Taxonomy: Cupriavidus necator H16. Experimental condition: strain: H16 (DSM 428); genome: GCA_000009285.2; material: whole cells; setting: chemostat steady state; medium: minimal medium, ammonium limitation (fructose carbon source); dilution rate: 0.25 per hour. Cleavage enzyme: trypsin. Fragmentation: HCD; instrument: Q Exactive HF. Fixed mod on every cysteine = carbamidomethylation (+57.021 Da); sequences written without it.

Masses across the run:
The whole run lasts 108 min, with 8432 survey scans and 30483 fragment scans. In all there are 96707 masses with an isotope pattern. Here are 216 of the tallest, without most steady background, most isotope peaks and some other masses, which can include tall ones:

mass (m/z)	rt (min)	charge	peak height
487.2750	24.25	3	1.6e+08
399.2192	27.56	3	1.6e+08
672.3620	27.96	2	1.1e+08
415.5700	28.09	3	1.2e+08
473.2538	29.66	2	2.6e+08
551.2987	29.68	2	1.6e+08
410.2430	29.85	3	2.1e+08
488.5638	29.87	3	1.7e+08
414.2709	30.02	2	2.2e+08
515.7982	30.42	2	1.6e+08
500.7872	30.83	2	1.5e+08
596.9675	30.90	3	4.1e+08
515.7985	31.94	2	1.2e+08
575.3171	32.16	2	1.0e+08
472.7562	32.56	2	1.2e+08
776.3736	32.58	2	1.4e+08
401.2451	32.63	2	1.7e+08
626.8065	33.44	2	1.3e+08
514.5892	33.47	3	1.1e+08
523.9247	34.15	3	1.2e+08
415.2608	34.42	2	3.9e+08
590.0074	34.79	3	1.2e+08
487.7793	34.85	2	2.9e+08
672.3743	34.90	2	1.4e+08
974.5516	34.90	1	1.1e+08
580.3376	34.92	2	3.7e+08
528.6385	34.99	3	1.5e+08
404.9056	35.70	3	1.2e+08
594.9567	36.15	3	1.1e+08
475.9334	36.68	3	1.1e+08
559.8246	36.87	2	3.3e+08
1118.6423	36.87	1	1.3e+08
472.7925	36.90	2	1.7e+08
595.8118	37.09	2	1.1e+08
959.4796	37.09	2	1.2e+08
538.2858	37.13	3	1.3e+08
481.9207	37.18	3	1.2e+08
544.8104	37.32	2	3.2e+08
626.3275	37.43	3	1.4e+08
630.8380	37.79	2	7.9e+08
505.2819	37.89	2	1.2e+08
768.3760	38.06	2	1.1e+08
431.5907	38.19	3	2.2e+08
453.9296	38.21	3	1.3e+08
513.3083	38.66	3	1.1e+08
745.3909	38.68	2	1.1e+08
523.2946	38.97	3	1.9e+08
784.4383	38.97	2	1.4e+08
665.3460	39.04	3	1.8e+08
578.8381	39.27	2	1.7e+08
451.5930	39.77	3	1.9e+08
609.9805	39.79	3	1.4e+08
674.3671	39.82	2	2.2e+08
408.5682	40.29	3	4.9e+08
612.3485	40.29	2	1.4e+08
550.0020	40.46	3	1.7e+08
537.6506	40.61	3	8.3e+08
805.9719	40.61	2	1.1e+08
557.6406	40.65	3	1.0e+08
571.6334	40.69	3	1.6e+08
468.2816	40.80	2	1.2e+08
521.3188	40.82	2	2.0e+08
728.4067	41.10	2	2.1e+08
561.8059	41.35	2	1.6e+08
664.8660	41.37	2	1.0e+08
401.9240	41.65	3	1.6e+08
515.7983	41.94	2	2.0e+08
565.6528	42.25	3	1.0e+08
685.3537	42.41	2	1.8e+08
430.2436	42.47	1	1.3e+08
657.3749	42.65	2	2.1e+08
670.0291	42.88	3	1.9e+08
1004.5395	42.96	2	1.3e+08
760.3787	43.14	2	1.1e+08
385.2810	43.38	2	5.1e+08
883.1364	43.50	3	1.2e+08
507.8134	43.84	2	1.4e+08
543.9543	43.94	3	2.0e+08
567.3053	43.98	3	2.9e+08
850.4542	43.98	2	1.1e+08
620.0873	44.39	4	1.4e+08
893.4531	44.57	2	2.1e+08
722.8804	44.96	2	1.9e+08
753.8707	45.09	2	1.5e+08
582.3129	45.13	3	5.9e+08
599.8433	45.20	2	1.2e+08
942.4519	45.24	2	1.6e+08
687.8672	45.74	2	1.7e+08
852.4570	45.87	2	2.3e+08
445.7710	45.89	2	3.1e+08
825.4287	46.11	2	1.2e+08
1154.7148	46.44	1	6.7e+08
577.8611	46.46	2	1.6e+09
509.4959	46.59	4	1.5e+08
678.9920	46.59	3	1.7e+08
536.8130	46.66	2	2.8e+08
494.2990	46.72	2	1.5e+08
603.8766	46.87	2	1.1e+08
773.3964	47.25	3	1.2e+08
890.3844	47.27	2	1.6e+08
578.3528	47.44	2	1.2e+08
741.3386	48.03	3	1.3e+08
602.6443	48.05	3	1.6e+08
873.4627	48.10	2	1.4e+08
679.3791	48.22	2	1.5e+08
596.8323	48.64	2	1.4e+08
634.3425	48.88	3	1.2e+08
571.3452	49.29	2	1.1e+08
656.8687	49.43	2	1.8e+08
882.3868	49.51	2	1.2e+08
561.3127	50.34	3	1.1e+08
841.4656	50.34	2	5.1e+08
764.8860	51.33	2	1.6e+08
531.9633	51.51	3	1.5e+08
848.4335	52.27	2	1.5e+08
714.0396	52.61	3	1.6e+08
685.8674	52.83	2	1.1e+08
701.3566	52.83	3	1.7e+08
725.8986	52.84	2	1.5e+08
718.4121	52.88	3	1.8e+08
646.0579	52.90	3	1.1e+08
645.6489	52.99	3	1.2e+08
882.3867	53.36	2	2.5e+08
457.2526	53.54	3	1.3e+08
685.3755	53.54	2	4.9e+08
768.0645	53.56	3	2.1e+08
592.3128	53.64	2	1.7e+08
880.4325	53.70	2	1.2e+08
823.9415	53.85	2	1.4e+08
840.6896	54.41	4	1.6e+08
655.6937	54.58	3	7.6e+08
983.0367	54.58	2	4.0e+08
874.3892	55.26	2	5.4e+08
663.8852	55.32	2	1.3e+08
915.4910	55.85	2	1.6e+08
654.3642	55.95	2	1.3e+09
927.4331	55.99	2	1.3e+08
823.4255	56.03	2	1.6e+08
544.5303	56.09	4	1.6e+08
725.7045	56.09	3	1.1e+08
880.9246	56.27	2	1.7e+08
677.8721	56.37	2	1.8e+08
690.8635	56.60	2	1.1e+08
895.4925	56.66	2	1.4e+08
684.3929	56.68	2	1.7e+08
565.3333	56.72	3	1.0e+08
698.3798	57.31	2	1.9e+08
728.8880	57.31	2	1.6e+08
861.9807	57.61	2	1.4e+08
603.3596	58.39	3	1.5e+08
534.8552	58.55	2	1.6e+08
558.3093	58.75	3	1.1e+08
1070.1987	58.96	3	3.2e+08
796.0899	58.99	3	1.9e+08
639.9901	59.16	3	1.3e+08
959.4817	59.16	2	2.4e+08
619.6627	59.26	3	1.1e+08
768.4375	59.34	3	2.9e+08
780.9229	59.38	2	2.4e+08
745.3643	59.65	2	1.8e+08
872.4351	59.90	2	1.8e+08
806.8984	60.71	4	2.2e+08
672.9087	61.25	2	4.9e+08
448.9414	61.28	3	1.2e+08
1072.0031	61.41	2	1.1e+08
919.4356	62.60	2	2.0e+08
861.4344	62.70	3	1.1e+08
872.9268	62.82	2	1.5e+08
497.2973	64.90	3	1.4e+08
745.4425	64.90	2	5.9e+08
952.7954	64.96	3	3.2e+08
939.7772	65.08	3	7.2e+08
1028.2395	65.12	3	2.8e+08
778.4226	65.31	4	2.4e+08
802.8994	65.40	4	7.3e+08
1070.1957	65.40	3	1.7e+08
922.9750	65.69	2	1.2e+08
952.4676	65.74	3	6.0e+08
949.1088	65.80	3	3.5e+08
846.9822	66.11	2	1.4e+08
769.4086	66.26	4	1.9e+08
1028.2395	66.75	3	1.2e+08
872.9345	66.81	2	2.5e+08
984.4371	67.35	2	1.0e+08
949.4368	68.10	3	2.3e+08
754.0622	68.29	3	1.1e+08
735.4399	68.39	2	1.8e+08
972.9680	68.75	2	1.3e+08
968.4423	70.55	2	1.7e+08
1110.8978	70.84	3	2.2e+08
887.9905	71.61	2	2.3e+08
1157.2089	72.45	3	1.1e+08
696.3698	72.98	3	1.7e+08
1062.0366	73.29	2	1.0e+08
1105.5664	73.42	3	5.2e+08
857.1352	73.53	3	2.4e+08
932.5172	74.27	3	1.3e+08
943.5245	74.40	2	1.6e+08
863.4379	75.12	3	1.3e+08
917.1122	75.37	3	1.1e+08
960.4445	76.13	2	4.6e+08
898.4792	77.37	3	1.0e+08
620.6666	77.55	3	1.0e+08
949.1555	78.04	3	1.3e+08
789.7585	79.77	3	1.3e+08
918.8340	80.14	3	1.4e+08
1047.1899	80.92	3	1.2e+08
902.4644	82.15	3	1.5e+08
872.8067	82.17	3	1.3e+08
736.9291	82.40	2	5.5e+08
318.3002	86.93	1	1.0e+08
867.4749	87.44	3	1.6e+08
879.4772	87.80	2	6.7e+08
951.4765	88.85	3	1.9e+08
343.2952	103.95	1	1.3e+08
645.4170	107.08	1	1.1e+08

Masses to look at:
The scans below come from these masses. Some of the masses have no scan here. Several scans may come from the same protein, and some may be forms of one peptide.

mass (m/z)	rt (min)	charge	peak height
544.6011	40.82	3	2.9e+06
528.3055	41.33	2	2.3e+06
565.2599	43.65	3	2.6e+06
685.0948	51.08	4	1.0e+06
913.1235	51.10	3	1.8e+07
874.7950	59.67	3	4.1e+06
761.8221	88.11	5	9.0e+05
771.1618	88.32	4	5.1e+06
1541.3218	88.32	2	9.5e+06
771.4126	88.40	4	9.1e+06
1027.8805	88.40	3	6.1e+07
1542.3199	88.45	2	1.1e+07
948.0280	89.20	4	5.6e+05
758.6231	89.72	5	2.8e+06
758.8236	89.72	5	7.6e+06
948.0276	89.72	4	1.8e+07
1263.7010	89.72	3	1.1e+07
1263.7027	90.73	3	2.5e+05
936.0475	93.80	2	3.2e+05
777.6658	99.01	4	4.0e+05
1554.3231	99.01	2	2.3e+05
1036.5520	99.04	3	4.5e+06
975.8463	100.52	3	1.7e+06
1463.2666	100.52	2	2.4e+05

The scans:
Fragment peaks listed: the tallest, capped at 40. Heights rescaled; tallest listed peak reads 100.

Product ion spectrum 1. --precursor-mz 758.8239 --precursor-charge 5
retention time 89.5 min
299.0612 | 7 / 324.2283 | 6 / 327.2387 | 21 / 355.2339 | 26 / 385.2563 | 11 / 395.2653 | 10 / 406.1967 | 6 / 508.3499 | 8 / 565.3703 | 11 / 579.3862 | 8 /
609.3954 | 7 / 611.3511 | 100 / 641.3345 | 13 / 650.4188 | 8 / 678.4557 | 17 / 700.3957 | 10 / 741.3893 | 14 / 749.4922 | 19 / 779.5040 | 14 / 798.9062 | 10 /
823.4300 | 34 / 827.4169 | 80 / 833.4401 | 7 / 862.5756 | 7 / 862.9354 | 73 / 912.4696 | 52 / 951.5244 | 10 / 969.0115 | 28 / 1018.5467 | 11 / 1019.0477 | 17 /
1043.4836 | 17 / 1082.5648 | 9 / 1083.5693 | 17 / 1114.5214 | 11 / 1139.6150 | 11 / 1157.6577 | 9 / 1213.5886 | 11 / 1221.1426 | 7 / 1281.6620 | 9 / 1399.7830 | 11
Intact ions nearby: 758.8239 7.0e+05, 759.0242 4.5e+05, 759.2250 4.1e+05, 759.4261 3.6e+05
Ranking:
  ALAVPLLALTGLSQYLEVLVAGDSIAQMKPDPEPLR via the M+1 peak - high
Source protein: Phosphoglycolate phosphatase, chromosomal (cbbZC, P40852) (or a close relative)
Labelled peaks: 324.23 = int PLL | 327.24 = a4 | 355.23 = b4 | 385.26 = y3 | 395.27 = int PLLA | 406.20 = int YLE | 508.35 = int PLLAL | 565.37 = b6 | 609.40 = int PLLALT | 611.35 = y5 | 641.33 = y11²⁺ | 678.46 = b7 | 741.39 = y13²⁺ | 749.49 = b8 | 798.91 = y14²⁺ | 823.43 = y7 | 827.42 = y15²⁺ | 862.58 = b9 | 862.94 = y16²⁺ | 912.47 = y17²⁺ | 951.52 = y8 | 969.01 = y18²⁺ | 1018.55 = y19²⁺ | 1019.05 = y19²⁺ iso1 | 1082.56 = y9 | 1083.57 = y9 iso1 | 1139.62 = y21²⁺ | 1221.14 = y22²⁺ | 1281.66 = y11

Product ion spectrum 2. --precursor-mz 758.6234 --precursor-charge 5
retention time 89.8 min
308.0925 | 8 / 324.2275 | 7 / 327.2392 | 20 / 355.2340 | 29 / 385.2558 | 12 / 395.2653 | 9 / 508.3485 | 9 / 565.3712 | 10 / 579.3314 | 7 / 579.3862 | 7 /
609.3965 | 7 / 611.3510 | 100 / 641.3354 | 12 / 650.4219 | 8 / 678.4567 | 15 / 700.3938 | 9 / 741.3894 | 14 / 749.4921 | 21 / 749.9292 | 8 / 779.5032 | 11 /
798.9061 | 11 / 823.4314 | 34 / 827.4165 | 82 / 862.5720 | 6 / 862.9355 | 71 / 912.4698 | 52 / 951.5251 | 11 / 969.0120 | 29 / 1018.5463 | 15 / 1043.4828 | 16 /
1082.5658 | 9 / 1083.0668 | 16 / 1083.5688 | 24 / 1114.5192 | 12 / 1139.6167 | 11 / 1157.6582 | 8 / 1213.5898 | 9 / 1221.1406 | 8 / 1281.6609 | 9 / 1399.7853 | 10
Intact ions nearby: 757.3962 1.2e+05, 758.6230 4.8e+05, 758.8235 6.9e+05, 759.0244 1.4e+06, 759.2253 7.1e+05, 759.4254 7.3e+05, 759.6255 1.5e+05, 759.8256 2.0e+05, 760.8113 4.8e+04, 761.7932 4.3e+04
Ranking:
  ALAVPLLALTGLSQYLEVLVAGDSIAQMKPDPEPLR - high
Source protein: Phosphoglycolate phosphatase, chromosomal (cbbZC, P40852) (or a close relative)
Labelled peaks: 324.23 = int PLL | 327.24 = a4 | 355.23 = b4 | 385.26 = y3 | 395.27 = int PLLA | 508.35 = int PLLAL | 565.37 = b6 | 609.40 = int PLLALT | 611.35 = y5 | 641.34 = y11²⁺ | 678.46 = b7 | 741.39 = y13²⁺ | 749.49 = b8 | 798.91 = y14²⁺ | 823.43 = y7 | 827.42 = y15²⁺ | 862.57 = b9 | 862.94 = y16²⁺ | 912.47 = y17²⁺ | 951.53 = y8 | 969.01 = y18²⁺ | 1018.55 = y19²⁺ | 1082.57 = y9 | 1083.07 = y20²⁺ | 1083.57 = y20²⁺ iso1 | 1139.62 = y21²⁺ | 1221.14 = y22²⁺ | 1281.66 = y11

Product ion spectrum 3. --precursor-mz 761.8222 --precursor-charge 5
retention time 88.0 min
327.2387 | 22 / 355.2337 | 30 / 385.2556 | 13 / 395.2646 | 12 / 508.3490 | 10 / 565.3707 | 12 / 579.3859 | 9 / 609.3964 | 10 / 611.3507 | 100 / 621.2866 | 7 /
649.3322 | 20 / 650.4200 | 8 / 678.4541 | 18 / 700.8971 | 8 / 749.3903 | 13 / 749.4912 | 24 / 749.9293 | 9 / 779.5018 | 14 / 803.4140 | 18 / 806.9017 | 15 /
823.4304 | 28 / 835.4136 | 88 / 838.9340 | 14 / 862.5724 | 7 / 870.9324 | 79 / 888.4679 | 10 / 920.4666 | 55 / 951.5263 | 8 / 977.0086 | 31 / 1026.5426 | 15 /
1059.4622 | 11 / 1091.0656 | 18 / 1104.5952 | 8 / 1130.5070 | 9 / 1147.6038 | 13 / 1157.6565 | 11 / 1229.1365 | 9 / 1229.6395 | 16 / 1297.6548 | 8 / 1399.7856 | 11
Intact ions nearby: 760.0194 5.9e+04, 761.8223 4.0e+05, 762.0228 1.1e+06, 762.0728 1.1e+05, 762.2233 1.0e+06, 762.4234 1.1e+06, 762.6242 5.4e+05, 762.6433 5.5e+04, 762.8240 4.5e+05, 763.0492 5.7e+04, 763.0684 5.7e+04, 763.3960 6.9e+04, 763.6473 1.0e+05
Against scan 2, the neutral mass is about 15.99 Da heavier. Shared peaks include scan 2's b6, b7, b8, b9, y3, y5, y7 and y8. Moved by the same mass, divided by the ion's charge: scan 2's y11 to 1297.65, y11²⁺ to 649.33, y13²⁺ to 749.39, y14²⁺ to 806.90, y15²⁺ to 835.41.
Ranking:
  ALAVPLLALTGLSQYLEVLVAGDSIAQM[Oxidation]KPDPEPLR - high
Source protein: Phosphoglycolate phosphatase, chromosomal (cbbZC, P40852) (or a close relative)
Labelled peaks: 327.24 = a4 | 355.23 = b4 | 385.26 = y3 | 395.26 = int PLLA | 508.35 = int PLLAL | 565.37 = b6 | 609.40 = int PLLALT | 611.35 = y5 | 649.33 = y11²⁺ | 678.45 = b7 | 749.39 = y13²⁺ | 749.49 = b8 | 803.41 = y15-CH4SO²⁺ | 806.90 = y14²⁺ | 823.43 = y7 | 835.41 = y15²⁺ | 838.93 = y16-CH4SO²⁺ | 862.57 = b9 | 870.93 = y16²⁺ | 888.47 = y17-CH4SO²⁺ | 920.47 = y17²⁺ | 951.53 = y8 | 977.01 = y18²⁺ | 1026.54 = y19²⁺ | 1091.07 = y20²⁺ | 1147.60 = y21²⁺ | 1229.14 = y22²⁺ | 1229.64 = y22²⁺ iso1 | 1297.65 = y11

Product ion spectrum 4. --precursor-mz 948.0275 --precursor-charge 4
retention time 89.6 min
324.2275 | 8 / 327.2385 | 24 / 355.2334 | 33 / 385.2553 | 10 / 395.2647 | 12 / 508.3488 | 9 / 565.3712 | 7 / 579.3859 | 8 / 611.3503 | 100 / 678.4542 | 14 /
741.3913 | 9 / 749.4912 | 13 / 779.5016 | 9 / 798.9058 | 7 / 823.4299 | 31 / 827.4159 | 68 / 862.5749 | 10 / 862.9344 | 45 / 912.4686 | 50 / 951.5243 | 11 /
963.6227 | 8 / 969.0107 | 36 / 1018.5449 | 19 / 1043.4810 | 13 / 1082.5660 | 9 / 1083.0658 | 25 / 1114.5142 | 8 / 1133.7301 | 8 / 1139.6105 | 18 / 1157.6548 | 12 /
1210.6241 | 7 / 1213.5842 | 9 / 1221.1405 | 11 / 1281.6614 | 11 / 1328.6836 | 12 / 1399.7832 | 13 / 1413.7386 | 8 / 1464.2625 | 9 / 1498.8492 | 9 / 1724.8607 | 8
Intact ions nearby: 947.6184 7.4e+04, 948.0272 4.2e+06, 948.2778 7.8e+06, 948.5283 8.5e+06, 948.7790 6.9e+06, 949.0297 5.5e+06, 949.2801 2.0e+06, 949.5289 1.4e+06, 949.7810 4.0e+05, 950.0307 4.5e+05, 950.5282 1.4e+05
The same neutral mass as scan 2, in a different charge state and at about the same time. Shared peaks include that scan's y15²⁺, y16²⁺, y17²⁺, y18²⁺, y19²⁺, y20²⁺, y21²⁺ and y22²⁺.
Ranking:
  ALAVPLLALTGLSQYLEVLVAGDSIAQMKPDPEPLR - high
Source protein: Phosphoglycolate phosphatase, chromosomal (cbbZC, P40852) (or a close relative)
Labelled peaks: 324.23 = int PLL | 327.24 = a4 | 355.23 = b4 | 385.26 = y3 | 395.26 = int PLLA | 508.35 = int PLLAL | 565.37 = b6 | 611.35 = y5 | 678.45 = b7 | 741.39 = y13²⁺ | 749.49 = b8 | 798.91 = y14²⁺ | 823.43 = y7 | 827.42 = y15²⁺ | 862.57 = b9 | 862.93 = y16²⁺ | 912.47 = y17²⁺ | 951.52 = y8 | 963.62 = b10 | 969.01 = y18²⁺ | 1018.54 = y19²⁺ | 1082.57 = y9 | 1083.07 = y20²⁺ | 1133.73 = b12 | 1139.61 = y21²⁺ | 1210.62 = y10 | 1221.14 = y22²⁺ | 1281.66 = y11 | 1328.68 = y24²⁺ | 1413.74 = y26²⁺ | 1464.26 = y27²⁺ | 1724.86 = y16

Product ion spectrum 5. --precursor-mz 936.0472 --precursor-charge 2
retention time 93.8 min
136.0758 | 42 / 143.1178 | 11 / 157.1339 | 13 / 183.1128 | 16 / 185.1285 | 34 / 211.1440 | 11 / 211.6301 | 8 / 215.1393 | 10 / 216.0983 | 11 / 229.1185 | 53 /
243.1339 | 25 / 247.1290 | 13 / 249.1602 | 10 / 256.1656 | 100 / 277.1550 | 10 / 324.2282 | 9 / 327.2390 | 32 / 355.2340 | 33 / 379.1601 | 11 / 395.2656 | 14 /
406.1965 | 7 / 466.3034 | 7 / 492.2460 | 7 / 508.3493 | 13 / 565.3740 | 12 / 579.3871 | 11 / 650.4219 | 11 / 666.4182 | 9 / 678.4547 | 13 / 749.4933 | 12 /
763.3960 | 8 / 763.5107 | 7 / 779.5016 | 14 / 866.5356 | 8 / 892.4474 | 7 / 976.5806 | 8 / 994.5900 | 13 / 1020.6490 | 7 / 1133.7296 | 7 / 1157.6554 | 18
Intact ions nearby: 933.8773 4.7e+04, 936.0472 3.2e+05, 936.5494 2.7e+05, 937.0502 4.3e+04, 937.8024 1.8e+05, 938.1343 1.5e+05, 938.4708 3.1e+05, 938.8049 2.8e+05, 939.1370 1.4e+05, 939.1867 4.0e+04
Against scan 2, the neutral mass is about 1918.00 Da lighter. Recurring here: scan 2's b4, b6, b7 and b8.
Ranking:
  ALAVPLLALTGLSQYLEV - high
Source protein: Phosphoglycolate phosphatase, chromosomal (cbbZC, P40852) (or a close relative)
Labelled peaks: 136.08 = imm Y | 157.13 = a2 | 185.13 = b2 | 211.14 = int PL | 215.14 = int LT | 216.10 = int SQ | 229.12 = y2-H2O | 243.13 = int LE | 247.13 = y2 | 249.16 = int YL-CO | 256.17 = b3 | 277.16 = int YL | 324.23 = int PLL | 327.24 = a4 | 355.23 = b4 | 379.16 = int SQY | 395.27 = int PLLA | 406.20 = int YLE | 492.25 = int LSQY | 508.35 = int PLLAL | 565.37 = b6 | 678.45 = b7 | 749.49 = b8 | 1020.65 = b11 | 1133.73 = b12

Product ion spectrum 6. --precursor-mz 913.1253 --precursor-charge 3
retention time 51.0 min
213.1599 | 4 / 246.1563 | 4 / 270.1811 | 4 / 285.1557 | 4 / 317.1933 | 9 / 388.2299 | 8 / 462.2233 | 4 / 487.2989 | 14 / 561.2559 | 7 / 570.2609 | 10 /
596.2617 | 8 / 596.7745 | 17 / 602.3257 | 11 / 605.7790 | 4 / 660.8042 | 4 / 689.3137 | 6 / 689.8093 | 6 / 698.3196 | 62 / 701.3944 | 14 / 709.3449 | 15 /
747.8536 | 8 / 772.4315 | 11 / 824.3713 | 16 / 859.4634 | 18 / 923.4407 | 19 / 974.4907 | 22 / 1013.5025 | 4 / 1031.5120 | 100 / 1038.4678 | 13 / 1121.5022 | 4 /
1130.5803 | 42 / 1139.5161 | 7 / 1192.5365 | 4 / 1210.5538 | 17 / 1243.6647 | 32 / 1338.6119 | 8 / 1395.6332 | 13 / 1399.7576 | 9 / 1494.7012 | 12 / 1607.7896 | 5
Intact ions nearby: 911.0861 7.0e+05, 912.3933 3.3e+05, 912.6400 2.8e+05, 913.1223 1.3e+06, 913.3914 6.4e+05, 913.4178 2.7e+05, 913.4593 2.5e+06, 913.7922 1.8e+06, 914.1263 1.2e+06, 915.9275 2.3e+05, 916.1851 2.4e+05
Ranking:
  HACNLLDVDTAQGVLVGDSAVDVAAAR - high
Source protein: Phosphoglycolate phosphatase, chromosomal (cbbZC, P40852)
Labelled peaks: 213.16 = int VL | 246.16 = y2 | 270.18 = int GVL | 285.16 = int QGV | 317.19 = y3 | 388.23 = y4 | 462.22 = b8²⁺ | 487.30 = y5 | 561.26 = b10-H2O²⁺ | 570.26 = b10²⁺ | 596.26 = b5 | 596.77 = b11-H2O²⁺ | 602.33 = y6 | 605.78 = b11²⁺ | 660.80 = b12-H2O²⁺ | 689.31 = b13-H2O²⁺ | 689.81 = b13-NH3²⁺ | 698.32 = b13²⁺ | 701.39 = y7 | 709.34 = b6 | 747.85 = b14²⁺ | 772.43 = y8 | 824.37 = b7 | 859.46 = y9 | 923.44 = b8 | 974.49 = y10 | 1013.50 = y11-H2O | 1031.51 = y11 | 1038.47 = b9 | 1121.50 = b10-H2O | 1130.58 = y12 | 1139.52 = b10 | 1192.54 = b11-H2O | 1210.55 = b11 | 1243.66 = y13 | 1338.61 = b12 | 1395.63 = b13 | 1399.76 = y15 | 1494.70 = b14 | 1607.79 = b15

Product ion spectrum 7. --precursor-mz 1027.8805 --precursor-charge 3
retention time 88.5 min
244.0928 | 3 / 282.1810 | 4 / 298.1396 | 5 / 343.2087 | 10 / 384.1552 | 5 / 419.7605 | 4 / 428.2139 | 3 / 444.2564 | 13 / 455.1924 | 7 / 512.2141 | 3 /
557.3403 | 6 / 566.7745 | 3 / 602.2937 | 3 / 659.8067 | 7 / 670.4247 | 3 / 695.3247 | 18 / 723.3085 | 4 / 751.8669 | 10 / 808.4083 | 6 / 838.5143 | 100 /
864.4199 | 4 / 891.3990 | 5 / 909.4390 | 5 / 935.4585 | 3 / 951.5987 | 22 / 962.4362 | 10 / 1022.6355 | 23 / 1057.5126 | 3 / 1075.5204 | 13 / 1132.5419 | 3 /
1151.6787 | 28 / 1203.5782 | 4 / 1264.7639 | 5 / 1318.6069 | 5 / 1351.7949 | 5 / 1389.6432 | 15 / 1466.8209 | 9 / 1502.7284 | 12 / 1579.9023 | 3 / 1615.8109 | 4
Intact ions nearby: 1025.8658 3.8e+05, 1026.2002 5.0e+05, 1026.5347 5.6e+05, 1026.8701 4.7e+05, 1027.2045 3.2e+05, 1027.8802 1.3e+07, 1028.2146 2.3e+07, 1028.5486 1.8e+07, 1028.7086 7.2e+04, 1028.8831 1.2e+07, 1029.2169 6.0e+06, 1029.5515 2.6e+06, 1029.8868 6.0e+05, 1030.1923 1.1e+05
Ranking:
  YGYAGPGGPAALGADALLDSLEALPALLTPAR - high
Source protein: Phosphoglycolate phosphatase, chromosomal (cbbZC, P40852)
Labelled peaks: 244.09 = int GAD | 282.18 = int ALP | 343.21 = y3 | 384.16 = b3 | 419.76 = y8²⁺ | 444.26 = y4 | 455.19 = b4 | 512.21 = b5 | 557.34 = y5 | 670.42 = y6 | 723.31 = b8 | 838.51 = y8 | 891.40 = b10 | 951.60 = y9 | 962.44 = b11 | 1022.64 = y10 | 1057.51 = b12-H2O | 1075.52 = b12 | 1132.54 = b13 | 1151.68 = y11 | 1203.58 = b14 | 1264.76 = y12 | 1318.61 = b15 | 1351.79 = y13 | 1389.64 = b16 | 1466.82 = y14 | 1502.73 = b17 | 1579.90 = y15 | 1615.81 = b18

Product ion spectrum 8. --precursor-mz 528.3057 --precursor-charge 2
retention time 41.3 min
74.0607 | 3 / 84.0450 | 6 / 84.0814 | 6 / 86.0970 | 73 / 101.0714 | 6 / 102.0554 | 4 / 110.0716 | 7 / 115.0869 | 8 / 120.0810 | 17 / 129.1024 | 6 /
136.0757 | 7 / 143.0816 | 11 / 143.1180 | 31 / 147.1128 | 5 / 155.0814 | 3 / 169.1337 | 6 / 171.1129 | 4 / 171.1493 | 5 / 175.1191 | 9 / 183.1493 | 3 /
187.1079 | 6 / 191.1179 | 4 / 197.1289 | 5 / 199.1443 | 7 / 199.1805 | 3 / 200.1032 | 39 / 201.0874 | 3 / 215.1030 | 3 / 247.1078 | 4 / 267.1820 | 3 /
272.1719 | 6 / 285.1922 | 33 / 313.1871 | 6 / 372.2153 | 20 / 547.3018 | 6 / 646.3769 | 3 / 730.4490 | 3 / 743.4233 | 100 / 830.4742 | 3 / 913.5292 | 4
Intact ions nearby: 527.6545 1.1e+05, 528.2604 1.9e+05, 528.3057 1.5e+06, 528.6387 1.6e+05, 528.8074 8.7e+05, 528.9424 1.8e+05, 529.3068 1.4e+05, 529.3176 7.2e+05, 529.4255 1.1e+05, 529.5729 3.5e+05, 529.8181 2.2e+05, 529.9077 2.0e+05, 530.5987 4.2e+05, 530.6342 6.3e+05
Ranking:
  AAGIPVCLVR - high
Source protein: Phosphoglycolate phosphatase, chromosomal (cbbZC, P40852) (or a close relative)
Labelled peaks: 86.10 = imm L/I | 115.09 = a2 | 143.08 = b2 | 143.12 = int GI-CO | 169.13 = int PV-CO | 171.11 = int GI | 175.12 = y1 | 197.13 = int PV | 200.10 = b3 | 285.19 = a4 | 313.19 = b4 | 372.22 = y6²⁺ | 547.30 = y4 | 646.38 = y5 | 743.42 = y6 | 913.53 = y8

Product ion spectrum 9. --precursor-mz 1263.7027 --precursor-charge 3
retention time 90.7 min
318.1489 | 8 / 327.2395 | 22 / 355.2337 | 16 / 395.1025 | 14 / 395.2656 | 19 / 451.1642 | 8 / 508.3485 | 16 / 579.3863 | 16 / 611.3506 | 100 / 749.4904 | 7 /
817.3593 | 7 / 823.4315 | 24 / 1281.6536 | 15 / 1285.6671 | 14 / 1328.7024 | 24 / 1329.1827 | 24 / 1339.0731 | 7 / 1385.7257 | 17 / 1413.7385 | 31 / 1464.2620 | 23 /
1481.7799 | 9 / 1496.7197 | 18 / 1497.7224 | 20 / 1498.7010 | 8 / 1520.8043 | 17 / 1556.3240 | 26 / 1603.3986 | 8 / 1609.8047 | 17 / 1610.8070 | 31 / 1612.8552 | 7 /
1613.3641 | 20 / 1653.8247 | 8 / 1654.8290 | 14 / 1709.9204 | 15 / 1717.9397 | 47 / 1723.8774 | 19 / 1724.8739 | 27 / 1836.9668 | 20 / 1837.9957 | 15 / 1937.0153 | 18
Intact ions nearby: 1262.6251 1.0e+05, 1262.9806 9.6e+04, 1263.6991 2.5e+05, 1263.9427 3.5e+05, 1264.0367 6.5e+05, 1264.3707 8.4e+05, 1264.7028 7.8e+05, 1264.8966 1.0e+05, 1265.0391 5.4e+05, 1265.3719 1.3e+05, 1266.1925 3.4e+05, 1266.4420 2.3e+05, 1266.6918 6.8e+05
Same neutral mass as scan 4, at another charge. The peaks in common include that scan's b4, b8, y5, y7, y11, y16, y26²⁺ and y27²⁺.
Ranking:
  ALAVPLLALTGLSQYLEVLVAGDSIAQMKPDPEPLR - fairly high
Source protein: Phosphoglycolate phosphatase, chromosomal (cbbZC, P40852) (or a close relative)
Labelled peaks: 327.24 = a4 | 355.23 = b4 | 395.27 = int PLLA | 508.35 = int PLLAL | 611.35 = y5 | 749.49 = b8 | 823.43 = y7 | 1281.65 = y11 | 1413.74 = y26²⁺ | 1464.26 = y27²⁺ | 1481.78 = y13 | 1520.80 = y28²⁺ | 1556.32 = y29²⁺ | 1612.86 = y30²⁺ | 1613.36 = y30²⁺ iso1 | 1653.82 = y15 | 1654.83 = y15 iso1 | 1717.94 = y32²⁺ | 1724.87 = y16 | 1937.02 = y18

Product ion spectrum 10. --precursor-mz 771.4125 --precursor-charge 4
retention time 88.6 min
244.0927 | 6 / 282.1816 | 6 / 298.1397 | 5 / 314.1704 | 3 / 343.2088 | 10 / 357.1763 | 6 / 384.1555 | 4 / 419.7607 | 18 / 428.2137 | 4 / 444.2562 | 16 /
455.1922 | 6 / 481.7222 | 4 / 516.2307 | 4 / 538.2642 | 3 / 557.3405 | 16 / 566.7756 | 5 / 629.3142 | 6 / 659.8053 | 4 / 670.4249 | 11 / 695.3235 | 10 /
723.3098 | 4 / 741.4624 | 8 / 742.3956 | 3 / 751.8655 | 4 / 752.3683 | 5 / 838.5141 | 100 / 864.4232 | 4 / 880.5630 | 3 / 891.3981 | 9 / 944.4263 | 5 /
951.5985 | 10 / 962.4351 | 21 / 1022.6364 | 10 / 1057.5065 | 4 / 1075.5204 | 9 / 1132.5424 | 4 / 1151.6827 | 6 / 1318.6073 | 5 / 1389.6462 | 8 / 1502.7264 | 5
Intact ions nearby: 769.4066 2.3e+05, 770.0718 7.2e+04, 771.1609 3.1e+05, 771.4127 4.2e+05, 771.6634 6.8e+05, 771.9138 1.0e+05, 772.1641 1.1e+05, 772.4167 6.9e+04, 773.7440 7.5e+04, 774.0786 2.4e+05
Ranking:
  YGYAGPGGPAALGADALLDSLEALPALLTPAR via the M+1 peak - high
Source protein: Phosphoglycolate phosphatase, chromosomal (cbbZC, P40852)
Labelled peaks: 244.09 = int GAD | 282.18 = int ALP | 314.17 = int LEA | 343.21 = y3 | 357.18 = int LGAD | 384.16 = b3 | 419.76 = y8²⁺ | 444.26 = y4 | 455.19 = b4 | 557.34 = y5 | 670.42 = y6 | 723.31 = b8 | 741.46 = y7 | 838.51 = y8 | 891.40 = b10 | 944.43 = b11-H2O | 951.60 = y9 | 962.44 = b11 | 1022.64 = y10 | 1057.51 = b12-H2O | 1075.52 = b12 | 1132.54 = b13 | 1151.68 = y11 | 1318.61 = b15 | 1389.65 = b16 | 1502.73 = b17

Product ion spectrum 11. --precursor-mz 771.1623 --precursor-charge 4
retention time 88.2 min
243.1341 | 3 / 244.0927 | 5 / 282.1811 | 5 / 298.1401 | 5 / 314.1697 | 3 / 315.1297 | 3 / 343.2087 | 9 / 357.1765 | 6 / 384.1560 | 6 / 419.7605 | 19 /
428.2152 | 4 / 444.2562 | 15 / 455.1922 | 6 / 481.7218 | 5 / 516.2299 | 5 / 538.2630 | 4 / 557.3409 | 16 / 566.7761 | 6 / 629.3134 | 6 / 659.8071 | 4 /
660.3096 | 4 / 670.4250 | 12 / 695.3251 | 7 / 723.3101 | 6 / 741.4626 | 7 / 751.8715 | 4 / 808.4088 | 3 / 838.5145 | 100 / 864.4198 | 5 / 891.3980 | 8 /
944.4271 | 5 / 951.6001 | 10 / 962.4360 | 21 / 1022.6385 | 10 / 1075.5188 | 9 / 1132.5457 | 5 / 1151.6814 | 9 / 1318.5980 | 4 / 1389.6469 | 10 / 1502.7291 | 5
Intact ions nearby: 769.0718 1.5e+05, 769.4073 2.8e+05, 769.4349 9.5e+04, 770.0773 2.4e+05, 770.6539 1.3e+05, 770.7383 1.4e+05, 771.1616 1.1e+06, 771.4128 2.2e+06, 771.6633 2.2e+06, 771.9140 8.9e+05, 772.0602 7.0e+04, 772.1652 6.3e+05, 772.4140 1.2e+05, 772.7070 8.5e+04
Same neutral mass as scan 7, in a different charge state and at about the same time. Shared peaks include scan 7's y4, y5, y6, y8, y8²⁺, y9, y10 and y11.
Ranking:
  YGYAGPGGPAALGADALLDSLEALPALLTPAR - high
Source protein: Phosphoglycolate phosphatase, chromosomal (cbbZC, P40852)
Labelled peaks: 243.13 = int LE | 244.09 = int GAD | 282.18 = int ALP | 314.17 = int LEA | 315.13 = int GADA | 343.21 = y3 | 357.18 = int LGAD | 384.16 = b3 | 419.76 = y8²⁺ | 444.26 = y4 | 455.19 = b4 | 557.34 = y5 | 670.43 = y6 | 723.31 = b8 | 741.46 = y7 | 838.51 = y8 | 891.40 = b10 | 944.43 = b11-H2O | 951.60 = y9 | 962.44 = b11 | 1022.64 = y10 | 1075.52 = b12 | 1132.55 = b13 | 1151.68 = y11 | 1318.60 = b15 | 1389.65 = b16 | 1502.73 = b17

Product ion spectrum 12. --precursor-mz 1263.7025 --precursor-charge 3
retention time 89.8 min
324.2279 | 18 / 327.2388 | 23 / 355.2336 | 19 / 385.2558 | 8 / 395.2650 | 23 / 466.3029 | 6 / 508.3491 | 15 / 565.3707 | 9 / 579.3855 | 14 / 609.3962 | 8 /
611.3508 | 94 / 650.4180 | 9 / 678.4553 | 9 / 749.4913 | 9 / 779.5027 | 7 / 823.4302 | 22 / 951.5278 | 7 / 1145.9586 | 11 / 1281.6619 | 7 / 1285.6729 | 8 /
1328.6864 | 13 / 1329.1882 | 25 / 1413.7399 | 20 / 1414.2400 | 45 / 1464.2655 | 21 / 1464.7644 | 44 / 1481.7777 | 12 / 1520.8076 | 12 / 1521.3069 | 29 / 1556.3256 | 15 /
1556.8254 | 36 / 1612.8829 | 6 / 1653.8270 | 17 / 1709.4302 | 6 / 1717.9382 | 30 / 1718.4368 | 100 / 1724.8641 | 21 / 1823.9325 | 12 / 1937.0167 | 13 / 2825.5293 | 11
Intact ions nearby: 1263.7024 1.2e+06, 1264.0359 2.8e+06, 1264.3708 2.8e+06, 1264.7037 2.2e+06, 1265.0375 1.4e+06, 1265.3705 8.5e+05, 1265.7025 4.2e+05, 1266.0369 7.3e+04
The same precursor as scan 9. The peaks in common include that scan's y15, y16, y18, y26²⁺, y27²⁺, y28²⁺, y29²⁺ and y32²⁺.
Ranking:
  ALAVPLLALTGLSQYLEVLVAGDSIAQMKPDPEPLR - fairly high
Source protein: Phosphoglycolate phosphatase, chromosomal (cbbZC, P40852) (or a close relative)
Labelled peaks: 324.23 = int PLL | 327.24 = a4 | 355.23 = b4 | 385.26 = y3 | 395.27 = int PLLA | 508.35 = int PLLAL | 565.37 = b6 | 609.40 = int PLLALT | 611.35 = y5 | 678.46 = b7 | 749.49 = b8 | 823.43 = y7 | 951.53 = y8 | 1281.66 = y11 | 1328.69 = y24²⁺ | 1329.19 = y24²⁺ iso1 | 1413.74 = y26²⁺ | 1414.24 = y26²⁺ iso1 | 1464.27 = y27²⁺ | 1464.76 = y13-NH3 | 1481.78 = y13 | 1520.81 = y28²⁺ | 1521.31 = y28²⁺ iso1 | 1556.33 = y29²⁺ | 1556.83 = y29²⁺ iso1 | 1653.83 = y15 | 1709.43 = y32-NH3²⁺ | 1717.94 = y32²⁺ | 1718.44 = y32²⁺ iso1 | 1724.86 = y16 | 1823.93 = y17 | 1937.02 = y18

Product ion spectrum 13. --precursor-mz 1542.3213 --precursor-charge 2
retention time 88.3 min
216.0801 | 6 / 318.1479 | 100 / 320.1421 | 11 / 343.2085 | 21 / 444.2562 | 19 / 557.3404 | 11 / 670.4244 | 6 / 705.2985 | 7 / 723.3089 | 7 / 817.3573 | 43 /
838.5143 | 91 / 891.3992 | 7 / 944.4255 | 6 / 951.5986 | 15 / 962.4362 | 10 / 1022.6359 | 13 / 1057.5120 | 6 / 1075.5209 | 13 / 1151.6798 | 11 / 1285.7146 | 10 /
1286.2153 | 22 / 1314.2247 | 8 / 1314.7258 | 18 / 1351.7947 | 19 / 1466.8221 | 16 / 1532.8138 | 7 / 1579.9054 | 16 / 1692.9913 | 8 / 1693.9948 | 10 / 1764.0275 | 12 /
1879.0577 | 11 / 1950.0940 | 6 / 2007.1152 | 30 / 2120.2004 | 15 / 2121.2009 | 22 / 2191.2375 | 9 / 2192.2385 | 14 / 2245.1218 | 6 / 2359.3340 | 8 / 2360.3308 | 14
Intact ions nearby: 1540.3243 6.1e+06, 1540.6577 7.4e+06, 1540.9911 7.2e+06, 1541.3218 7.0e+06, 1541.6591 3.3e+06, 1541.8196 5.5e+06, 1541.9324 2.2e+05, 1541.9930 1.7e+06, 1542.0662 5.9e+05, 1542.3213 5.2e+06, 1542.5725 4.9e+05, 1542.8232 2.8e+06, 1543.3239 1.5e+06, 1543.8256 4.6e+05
Ranking:
  YGYAGPGGPAALGADALLDSLEALPALLTPAR via the M+2 peak - high
Source protein: Phosphoglycolate phosphatase, chromosomal (cbbZC, P40852)
Labelled peaks: 343.21 = y3 | 444.26 = y4 | 557.34 = y5 | 670.42 = y6 | 705.30 = b8-H2O | 723.31 = b8 | 838.51 = y8 | 891.40 = b10 | 944.43 = b11-H2O | 951.60 = y9 | 962.44 = b11 | 1022.64 = y10 | 1057.51 = b12-H2O | 1075.52 = b12 | 1151.68 = y11 | 1285.71 = y27²⁺ | 1286.22 = y27²⁺ iso1 | 1314.22 = y28²⁺ | 1314.73 = y28²⁺ iso1 | 1351.79 = y13 | 1466.82 = y14 | 1532.81 = precursor-NH3²⁺ | 1579.91 = y15 | 1692.99 = y16 | 1693.99 = y16 iso1 | 1764.03 = y17 | 1879.06 = y18 | 1950.09 = y19 | 2007.12 = y20 | 2120.20 = y21 | 2121.20 = y21 iso1 | 2191.24 = y22 | 2192.24 = y22 iso1 | 2359.33 = y24 | 2360.33 = y24 iso1

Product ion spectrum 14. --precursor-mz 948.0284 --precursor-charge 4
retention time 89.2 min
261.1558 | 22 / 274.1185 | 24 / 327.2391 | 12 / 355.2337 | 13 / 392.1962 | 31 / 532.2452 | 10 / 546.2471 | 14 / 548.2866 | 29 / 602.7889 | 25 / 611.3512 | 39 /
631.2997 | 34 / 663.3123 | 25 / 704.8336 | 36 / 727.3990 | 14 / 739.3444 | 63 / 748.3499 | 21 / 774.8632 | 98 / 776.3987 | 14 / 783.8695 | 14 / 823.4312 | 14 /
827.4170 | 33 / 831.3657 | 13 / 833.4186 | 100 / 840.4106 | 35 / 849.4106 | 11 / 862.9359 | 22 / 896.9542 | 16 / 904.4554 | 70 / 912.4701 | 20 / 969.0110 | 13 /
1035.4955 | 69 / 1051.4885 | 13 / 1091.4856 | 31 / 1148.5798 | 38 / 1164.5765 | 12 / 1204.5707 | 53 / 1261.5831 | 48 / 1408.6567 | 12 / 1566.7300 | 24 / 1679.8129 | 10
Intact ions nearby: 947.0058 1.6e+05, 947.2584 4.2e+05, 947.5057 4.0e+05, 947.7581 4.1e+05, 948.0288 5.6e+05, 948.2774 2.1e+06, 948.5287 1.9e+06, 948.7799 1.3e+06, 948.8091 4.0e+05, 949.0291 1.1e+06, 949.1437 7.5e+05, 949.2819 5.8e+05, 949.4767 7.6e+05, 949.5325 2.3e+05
The same neutral mass as scan 12, at another charge. Recurring here: scan 12's b4, y5 and y7.
Ranking:
  ALAVPLLALTGLSQYLEVLVAGDSIAQMKPDPEPLR - low
Source protein: Phosphoglycolate phosphatase, chromosomal (cbbZC, P40852) (or a close relative), if the peptide is right
Labelled peaks: 327.24 = a4 | 355.23 = b4 | 611.35 = y5 | 823.43 = y7 | 827.42 = y15²⁺ | 862.94 = y16²⁺ | 912.47 = y17²⁺ | 969.01 = y18²⁺

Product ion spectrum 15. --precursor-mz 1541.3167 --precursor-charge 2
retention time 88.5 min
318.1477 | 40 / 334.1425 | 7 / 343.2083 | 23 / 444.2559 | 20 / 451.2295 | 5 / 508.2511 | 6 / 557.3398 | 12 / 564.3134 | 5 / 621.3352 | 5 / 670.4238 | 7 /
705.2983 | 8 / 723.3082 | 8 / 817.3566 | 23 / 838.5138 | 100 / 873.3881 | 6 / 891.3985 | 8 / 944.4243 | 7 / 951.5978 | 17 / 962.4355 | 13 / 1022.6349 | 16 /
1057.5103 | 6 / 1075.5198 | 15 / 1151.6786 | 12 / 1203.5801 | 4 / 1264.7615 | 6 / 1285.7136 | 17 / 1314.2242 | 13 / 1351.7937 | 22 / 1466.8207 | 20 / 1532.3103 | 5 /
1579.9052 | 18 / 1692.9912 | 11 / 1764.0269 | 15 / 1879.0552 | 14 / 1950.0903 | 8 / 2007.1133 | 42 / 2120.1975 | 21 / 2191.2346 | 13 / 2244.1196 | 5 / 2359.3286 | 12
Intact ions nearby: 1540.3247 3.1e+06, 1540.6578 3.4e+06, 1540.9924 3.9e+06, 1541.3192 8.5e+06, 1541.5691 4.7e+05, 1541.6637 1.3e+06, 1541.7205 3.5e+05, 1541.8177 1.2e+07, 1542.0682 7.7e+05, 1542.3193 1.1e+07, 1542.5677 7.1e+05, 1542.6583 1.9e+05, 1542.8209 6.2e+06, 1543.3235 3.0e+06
Same neutral mass as scan 7, in a different charge state and at about the same time. Shared peaks include scan 7's y8, y9, y10, y11, y12, y13, y14 and y15.
Ranking:
  YGYAGPGGPAALGADALLDSLEALPALLTPAR - high
Source protein: Phosphoglycolate phosphatase, chromosomal (cbbZC, P40852)
Labelled peaks: 343.21 = y3 | 444.26 = y4 | 451.23 = int PGGPAA | 557.34 = y5 | 670.42 = y6 | 705.30 = b8-H2O | 723.31 = b8 | 838.51 = y8 | 873.39 = b10-H2O | 891.40 = b10 | 944.42 = b11-H2O | 951.60 = y9 | 962.44 = b11 | 1022.63 = y10 | 1057.51 = b12-H2O | 1075.52 = b12 | 1151.68 = y11 | 1203.58 = b14 | 1264.76 = y12 | 1285.71 = y27²⁺ | 1314.22 = y28²⁺ | 1351.79 = y13 | 1466.82 = y14 | 1532.31 = precursor-H2O²⁺ | 1579.91 = y15 | 1692.99 = y16 | 1764.03 = y17 | 1879.06 = y18 | 1950.09 = y19 | 2007.11 = y20 | 2120.20 = y21 | 2191.23 = y22 | 2244.12 = b24 | 2359.33 = y24

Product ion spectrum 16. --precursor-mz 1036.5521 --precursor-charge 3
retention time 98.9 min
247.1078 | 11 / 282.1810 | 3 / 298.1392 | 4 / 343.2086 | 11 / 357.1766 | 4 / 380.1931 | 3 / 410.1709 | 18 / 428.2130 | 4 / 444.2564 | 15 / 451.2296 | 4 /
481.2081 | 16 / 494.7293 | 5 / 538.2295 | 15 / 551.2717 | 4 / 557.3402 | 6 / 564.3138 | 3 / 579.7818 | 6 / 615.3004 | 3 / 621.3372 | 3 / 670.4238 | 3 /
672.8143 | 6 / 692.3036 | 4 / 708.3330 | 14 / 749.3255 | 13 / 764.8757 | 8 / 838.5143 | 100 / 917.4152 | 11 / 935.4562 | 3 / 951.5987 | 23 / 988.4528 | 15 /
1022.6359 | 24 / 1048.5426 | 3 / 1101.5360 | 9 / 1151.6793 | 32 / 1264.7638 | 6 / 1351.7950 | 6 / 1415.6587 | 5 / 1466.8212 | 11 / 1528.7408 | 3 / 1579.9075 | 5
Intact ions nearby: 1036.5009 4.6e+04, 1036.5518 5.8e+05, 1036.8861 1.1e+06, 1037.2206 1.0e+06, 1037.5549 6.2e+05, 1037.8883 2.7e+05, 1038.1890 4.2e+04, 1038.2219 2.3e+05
Compared with scan 11, the neutral mass is about 26.01 Da heavier. Recurring here: that scan's y3, y4, y5, y6, y8, y9, y10 and y11. Moved by the same mass: that scan's b3 to 410.17, b4 to 481.21, b8 to 749.33, b10 to 917.42, b11 to 988.45.
Ranking:
  [Delta:H(2)C(2)]-YGYAGPGGPAALGADALLDSLEALPALLTPAR - fairly high
Source protein: Phosphoglycolate phosphatase, chromosomal (cbbZC, P40852)
Labelled peaks: 247.11 = b2 | 282.18 = int ALP | 343.21 = y3 | 357.18 = int LGAD | 380.19 = int PGGPA | 410.17 = b3 | 444.26 = y4 | 451.23 = int PGGPAA | 481.21 = b4 | 538.23 = b5 | 557.34 = y5 | 670.42 = y6 | 692.30 = b7 | 749.33 = b8 | 838.51 = y8 | 917.42 = b10 | 951.60 = y9 | 988.45 = b11 | 1022.64 = y10 | 1101.54 = b12 | 1151.68 = y11 | 1264.76 = y12 | 1351.80 = y13 | 1415.66 = b16 | 1466.82 = y14 | 1528.74 = b17 | 1579.91 = y15

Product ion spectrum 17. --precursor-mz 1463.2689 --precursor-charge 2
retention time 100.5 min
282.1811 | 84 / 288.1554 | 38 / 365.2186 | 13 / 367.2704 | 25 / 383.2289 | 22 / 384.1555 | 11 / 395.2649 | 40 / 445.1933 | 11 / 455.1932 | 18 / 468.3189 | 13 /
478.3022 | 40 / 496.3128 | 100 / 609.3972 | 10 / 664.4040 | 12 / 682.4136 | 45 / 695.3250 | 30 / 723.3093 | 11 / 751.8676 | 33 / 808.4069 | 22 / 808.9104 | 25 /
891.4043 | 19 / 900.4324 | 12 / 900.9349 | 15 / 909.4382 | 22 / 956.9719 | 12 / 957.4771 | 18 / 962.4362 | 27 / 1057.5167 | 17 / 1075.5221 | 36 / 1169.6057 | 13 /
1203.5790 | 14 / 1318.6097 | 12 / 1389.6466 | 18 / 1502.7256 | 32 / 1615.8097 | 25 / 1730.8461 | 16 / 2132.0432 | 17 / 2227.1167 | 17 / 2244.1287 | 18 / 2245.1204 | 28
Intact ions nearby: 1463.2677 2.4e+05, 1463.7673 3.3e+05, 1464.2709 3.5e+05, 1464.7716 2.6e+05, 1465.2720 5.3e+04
Compared with scan 15, the neutral mass is about 156.10 Da lighter. Recurring here: that scan's b8, b10, b11, b12, b14 and b24. Moved by the same mass: scan 15's y4 to 288.16 (y3 here), y8 to 682.41 (y7 here).
Ranking:
  YGYAGPGGPAALGADALLDSLEALPALLTPA - fairly high
Source protein: Phosphoglycolate phosphatase, chromosomal (cbbZC, P40852)
Labelled peaks: 282.18 = int ALP | 288.16 = y3 | 383.23 = y4-H2O | 384.16 = b3 | 395.26 = int LPAL | 445.19 = int DSLE | 455.19 = b4 | 496.31 = y5-H2O | 664.40 = y7-H2O | 682.41 = y7 | 723.31 = b8 | 891.40 = b10 | 962.44 = b11 | 1057.52 = b12-H2O | 1075.52 = b12 | 1203.58 = b14 | 1318.61 = b15 | 1389.65 = b16 | 1502.73 = b17 | 1615.81 = b18 | 1730.85 = b19 | 2244.13 = b24 | 2245.12 = b24 iso1

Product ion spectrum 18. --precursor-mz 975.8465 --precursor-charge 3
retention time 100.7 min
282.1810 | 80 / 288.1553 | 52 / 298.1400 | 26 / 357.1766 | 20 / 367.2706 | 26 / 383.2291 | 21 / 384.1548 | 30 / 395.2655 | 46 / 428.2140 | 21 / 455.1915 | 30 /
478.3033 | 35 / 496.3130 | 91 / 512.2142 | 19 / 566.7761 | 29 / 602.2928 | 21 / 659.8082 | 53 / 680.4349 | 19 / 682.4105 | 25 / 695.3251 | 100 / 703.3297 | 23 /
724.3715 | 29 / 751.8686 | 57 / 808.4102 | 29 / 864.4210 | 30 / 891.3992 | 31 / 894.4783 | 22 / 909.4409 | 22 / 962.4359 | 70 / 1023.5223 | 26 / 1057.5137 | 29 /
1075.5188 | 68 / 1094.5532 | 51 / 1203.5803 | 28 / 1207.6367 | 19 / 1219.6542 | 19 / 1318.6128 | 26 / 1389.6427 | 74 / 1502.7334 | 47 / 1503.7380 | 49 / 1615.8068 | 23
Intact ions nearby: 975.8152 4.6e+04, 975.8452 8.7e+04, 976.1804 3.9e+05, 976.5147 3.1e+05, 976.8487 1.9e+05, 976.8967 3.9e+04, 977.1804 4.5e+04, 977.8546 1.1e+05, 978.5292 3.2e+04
The same neutral mass as scan 17, at another charge and at about the same time. The peaks in common include that scan's b12, b14, b15, b16, b17, b18, y3 and y7.
Ranking:
  YGYAGPGGPAALGADALLDSLEALPALLTPA - fairly high
Source protein: Phosphoglycolate phosphatase, chromosomal (cbbZC, P40852)
Labelled peaks: 282.18 = int ALP | 288.16 = y3 | 357.18 = int LGAD | 383.23 = y4-H2O | 384.15 = b3 | 395.27 = int LPAL | 455.19 = b4 | 496.31 = y5-H2O | 512.21 = b5 | 682.41 = y7 | 891.40 = b10 | 962.44 = b11 | 1057.51 = b12-H2O | 1075.52 = b12 | 1203.58 = b14 | 1318.61 = b15 | 1389.64 = b16 | 1502.73 = b17 | 1503.74 = b17 iso1 | 1615.81 = b18

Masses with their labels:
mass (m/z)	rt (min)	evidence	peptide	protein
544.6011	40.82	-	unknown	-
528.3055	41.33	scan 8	AAGIPVCLVR	cbbZC (or a close relative)
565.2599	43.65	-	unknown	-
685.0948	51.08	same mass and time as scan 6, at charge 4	HACNLLDVDTAQGVLVGDSAVDVAAAR	cbbZC
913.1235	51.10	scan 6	HACNLLDVDTAQGVLVGDSAVDVAAAR	cbbZC
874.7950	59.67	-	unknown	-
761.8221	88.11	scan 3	ALAVPLLALTGLSQYLEVLVAGDSIAQM[Oxidation]KPDPEPLR	cbbZC (or a close relative)
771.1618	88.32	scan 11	YGYAGPGGPAALGADALLDSLEALPALLTPAR	cbbZC
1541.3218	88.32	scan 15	YGYAGPGGPAALGADALLDSLEALPALLTPAR	cbbZC
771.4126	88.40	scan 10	YGYAGPGGPAALGADALLDSLEALPALLTPAR via the M+1 peak	cbbZC
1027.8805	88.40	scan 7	YGYAGPGGPAALGADALLDSLEALPALLTPAR	cbbZC
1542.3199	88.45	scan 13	YGYAGPGGPAALGADALLDSLEALPALLTPAR via the M+2 peak	cbbZC
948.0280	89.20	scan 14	ALAVPLLALTGLSQYLEVLVAGDSIAQMKPDPEPLR (uncertain)	cbbZC (or a close relative), if the peptide is right
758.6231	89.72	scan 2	ALAVPLLALTGLSQYLEVLVAGDSIAQMKPDPEPLR	cbbZC (or a close relative)
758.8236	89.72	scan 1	ALAVPLLALTGLSQYLEVLVAGDSIAQMKPDPEPLR via the M+1 peak	cbbZC (or a close relative)
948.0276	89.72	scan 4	ALAVPLLALTGLSQYLEVLVAGDSIAQMKPDPEPLR	cbbZC (or a close relative)
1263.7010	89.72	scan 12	ALAVPLLALTGLSQYLEVLVAGDSIAQMKPDPEPLR	cbbZC (or a close relative)
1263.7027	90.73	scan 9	ALAVPLLALTGLSQYLEVLVAGDSIAQMKPDPEPLR	cbbZC (or a close relative)
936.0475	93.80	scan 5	ALAVPLLALTGLSQYLEV	cbbZC (or a close relative)
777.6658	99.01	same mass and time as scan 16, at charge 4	[Delta:H(2)C(2)]-YGYAGPGGPAALGADALLDSLEALPALLTPAR	cbbZC
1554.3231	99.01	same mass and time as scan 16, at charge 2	[Delta:H(2)C(2)]-YGYAGPGGPAALGADALLDSLEALPALLTPAR	cbbZC
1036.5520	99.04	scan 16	[Delta:H(2)C(2)]-YGYAGPGGPAALGADALLDSLEALPALLTPAR	cbbZC
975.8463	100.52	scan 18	YGYAGPGGPAALGADALLDSLEALPALLTPA	cbbZC
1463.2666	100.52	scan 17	YGYAGPGGPAALGADALLDSLEALPALLTPA	cbbZC

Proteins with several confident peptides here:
- Scans 1, 2, 3, 4, 5, 6, 7, 8, 9, 10, 11, 12, 13, 15, 16, 17 and 18: 6 peptides of Phosphoglycolate phosphatase, chromosomal (cbbZC, P40852). These scans cover residues 122-226 of its 231 residues. 3 of the peptides could also come from a close relative. Scan 14 may belong here too.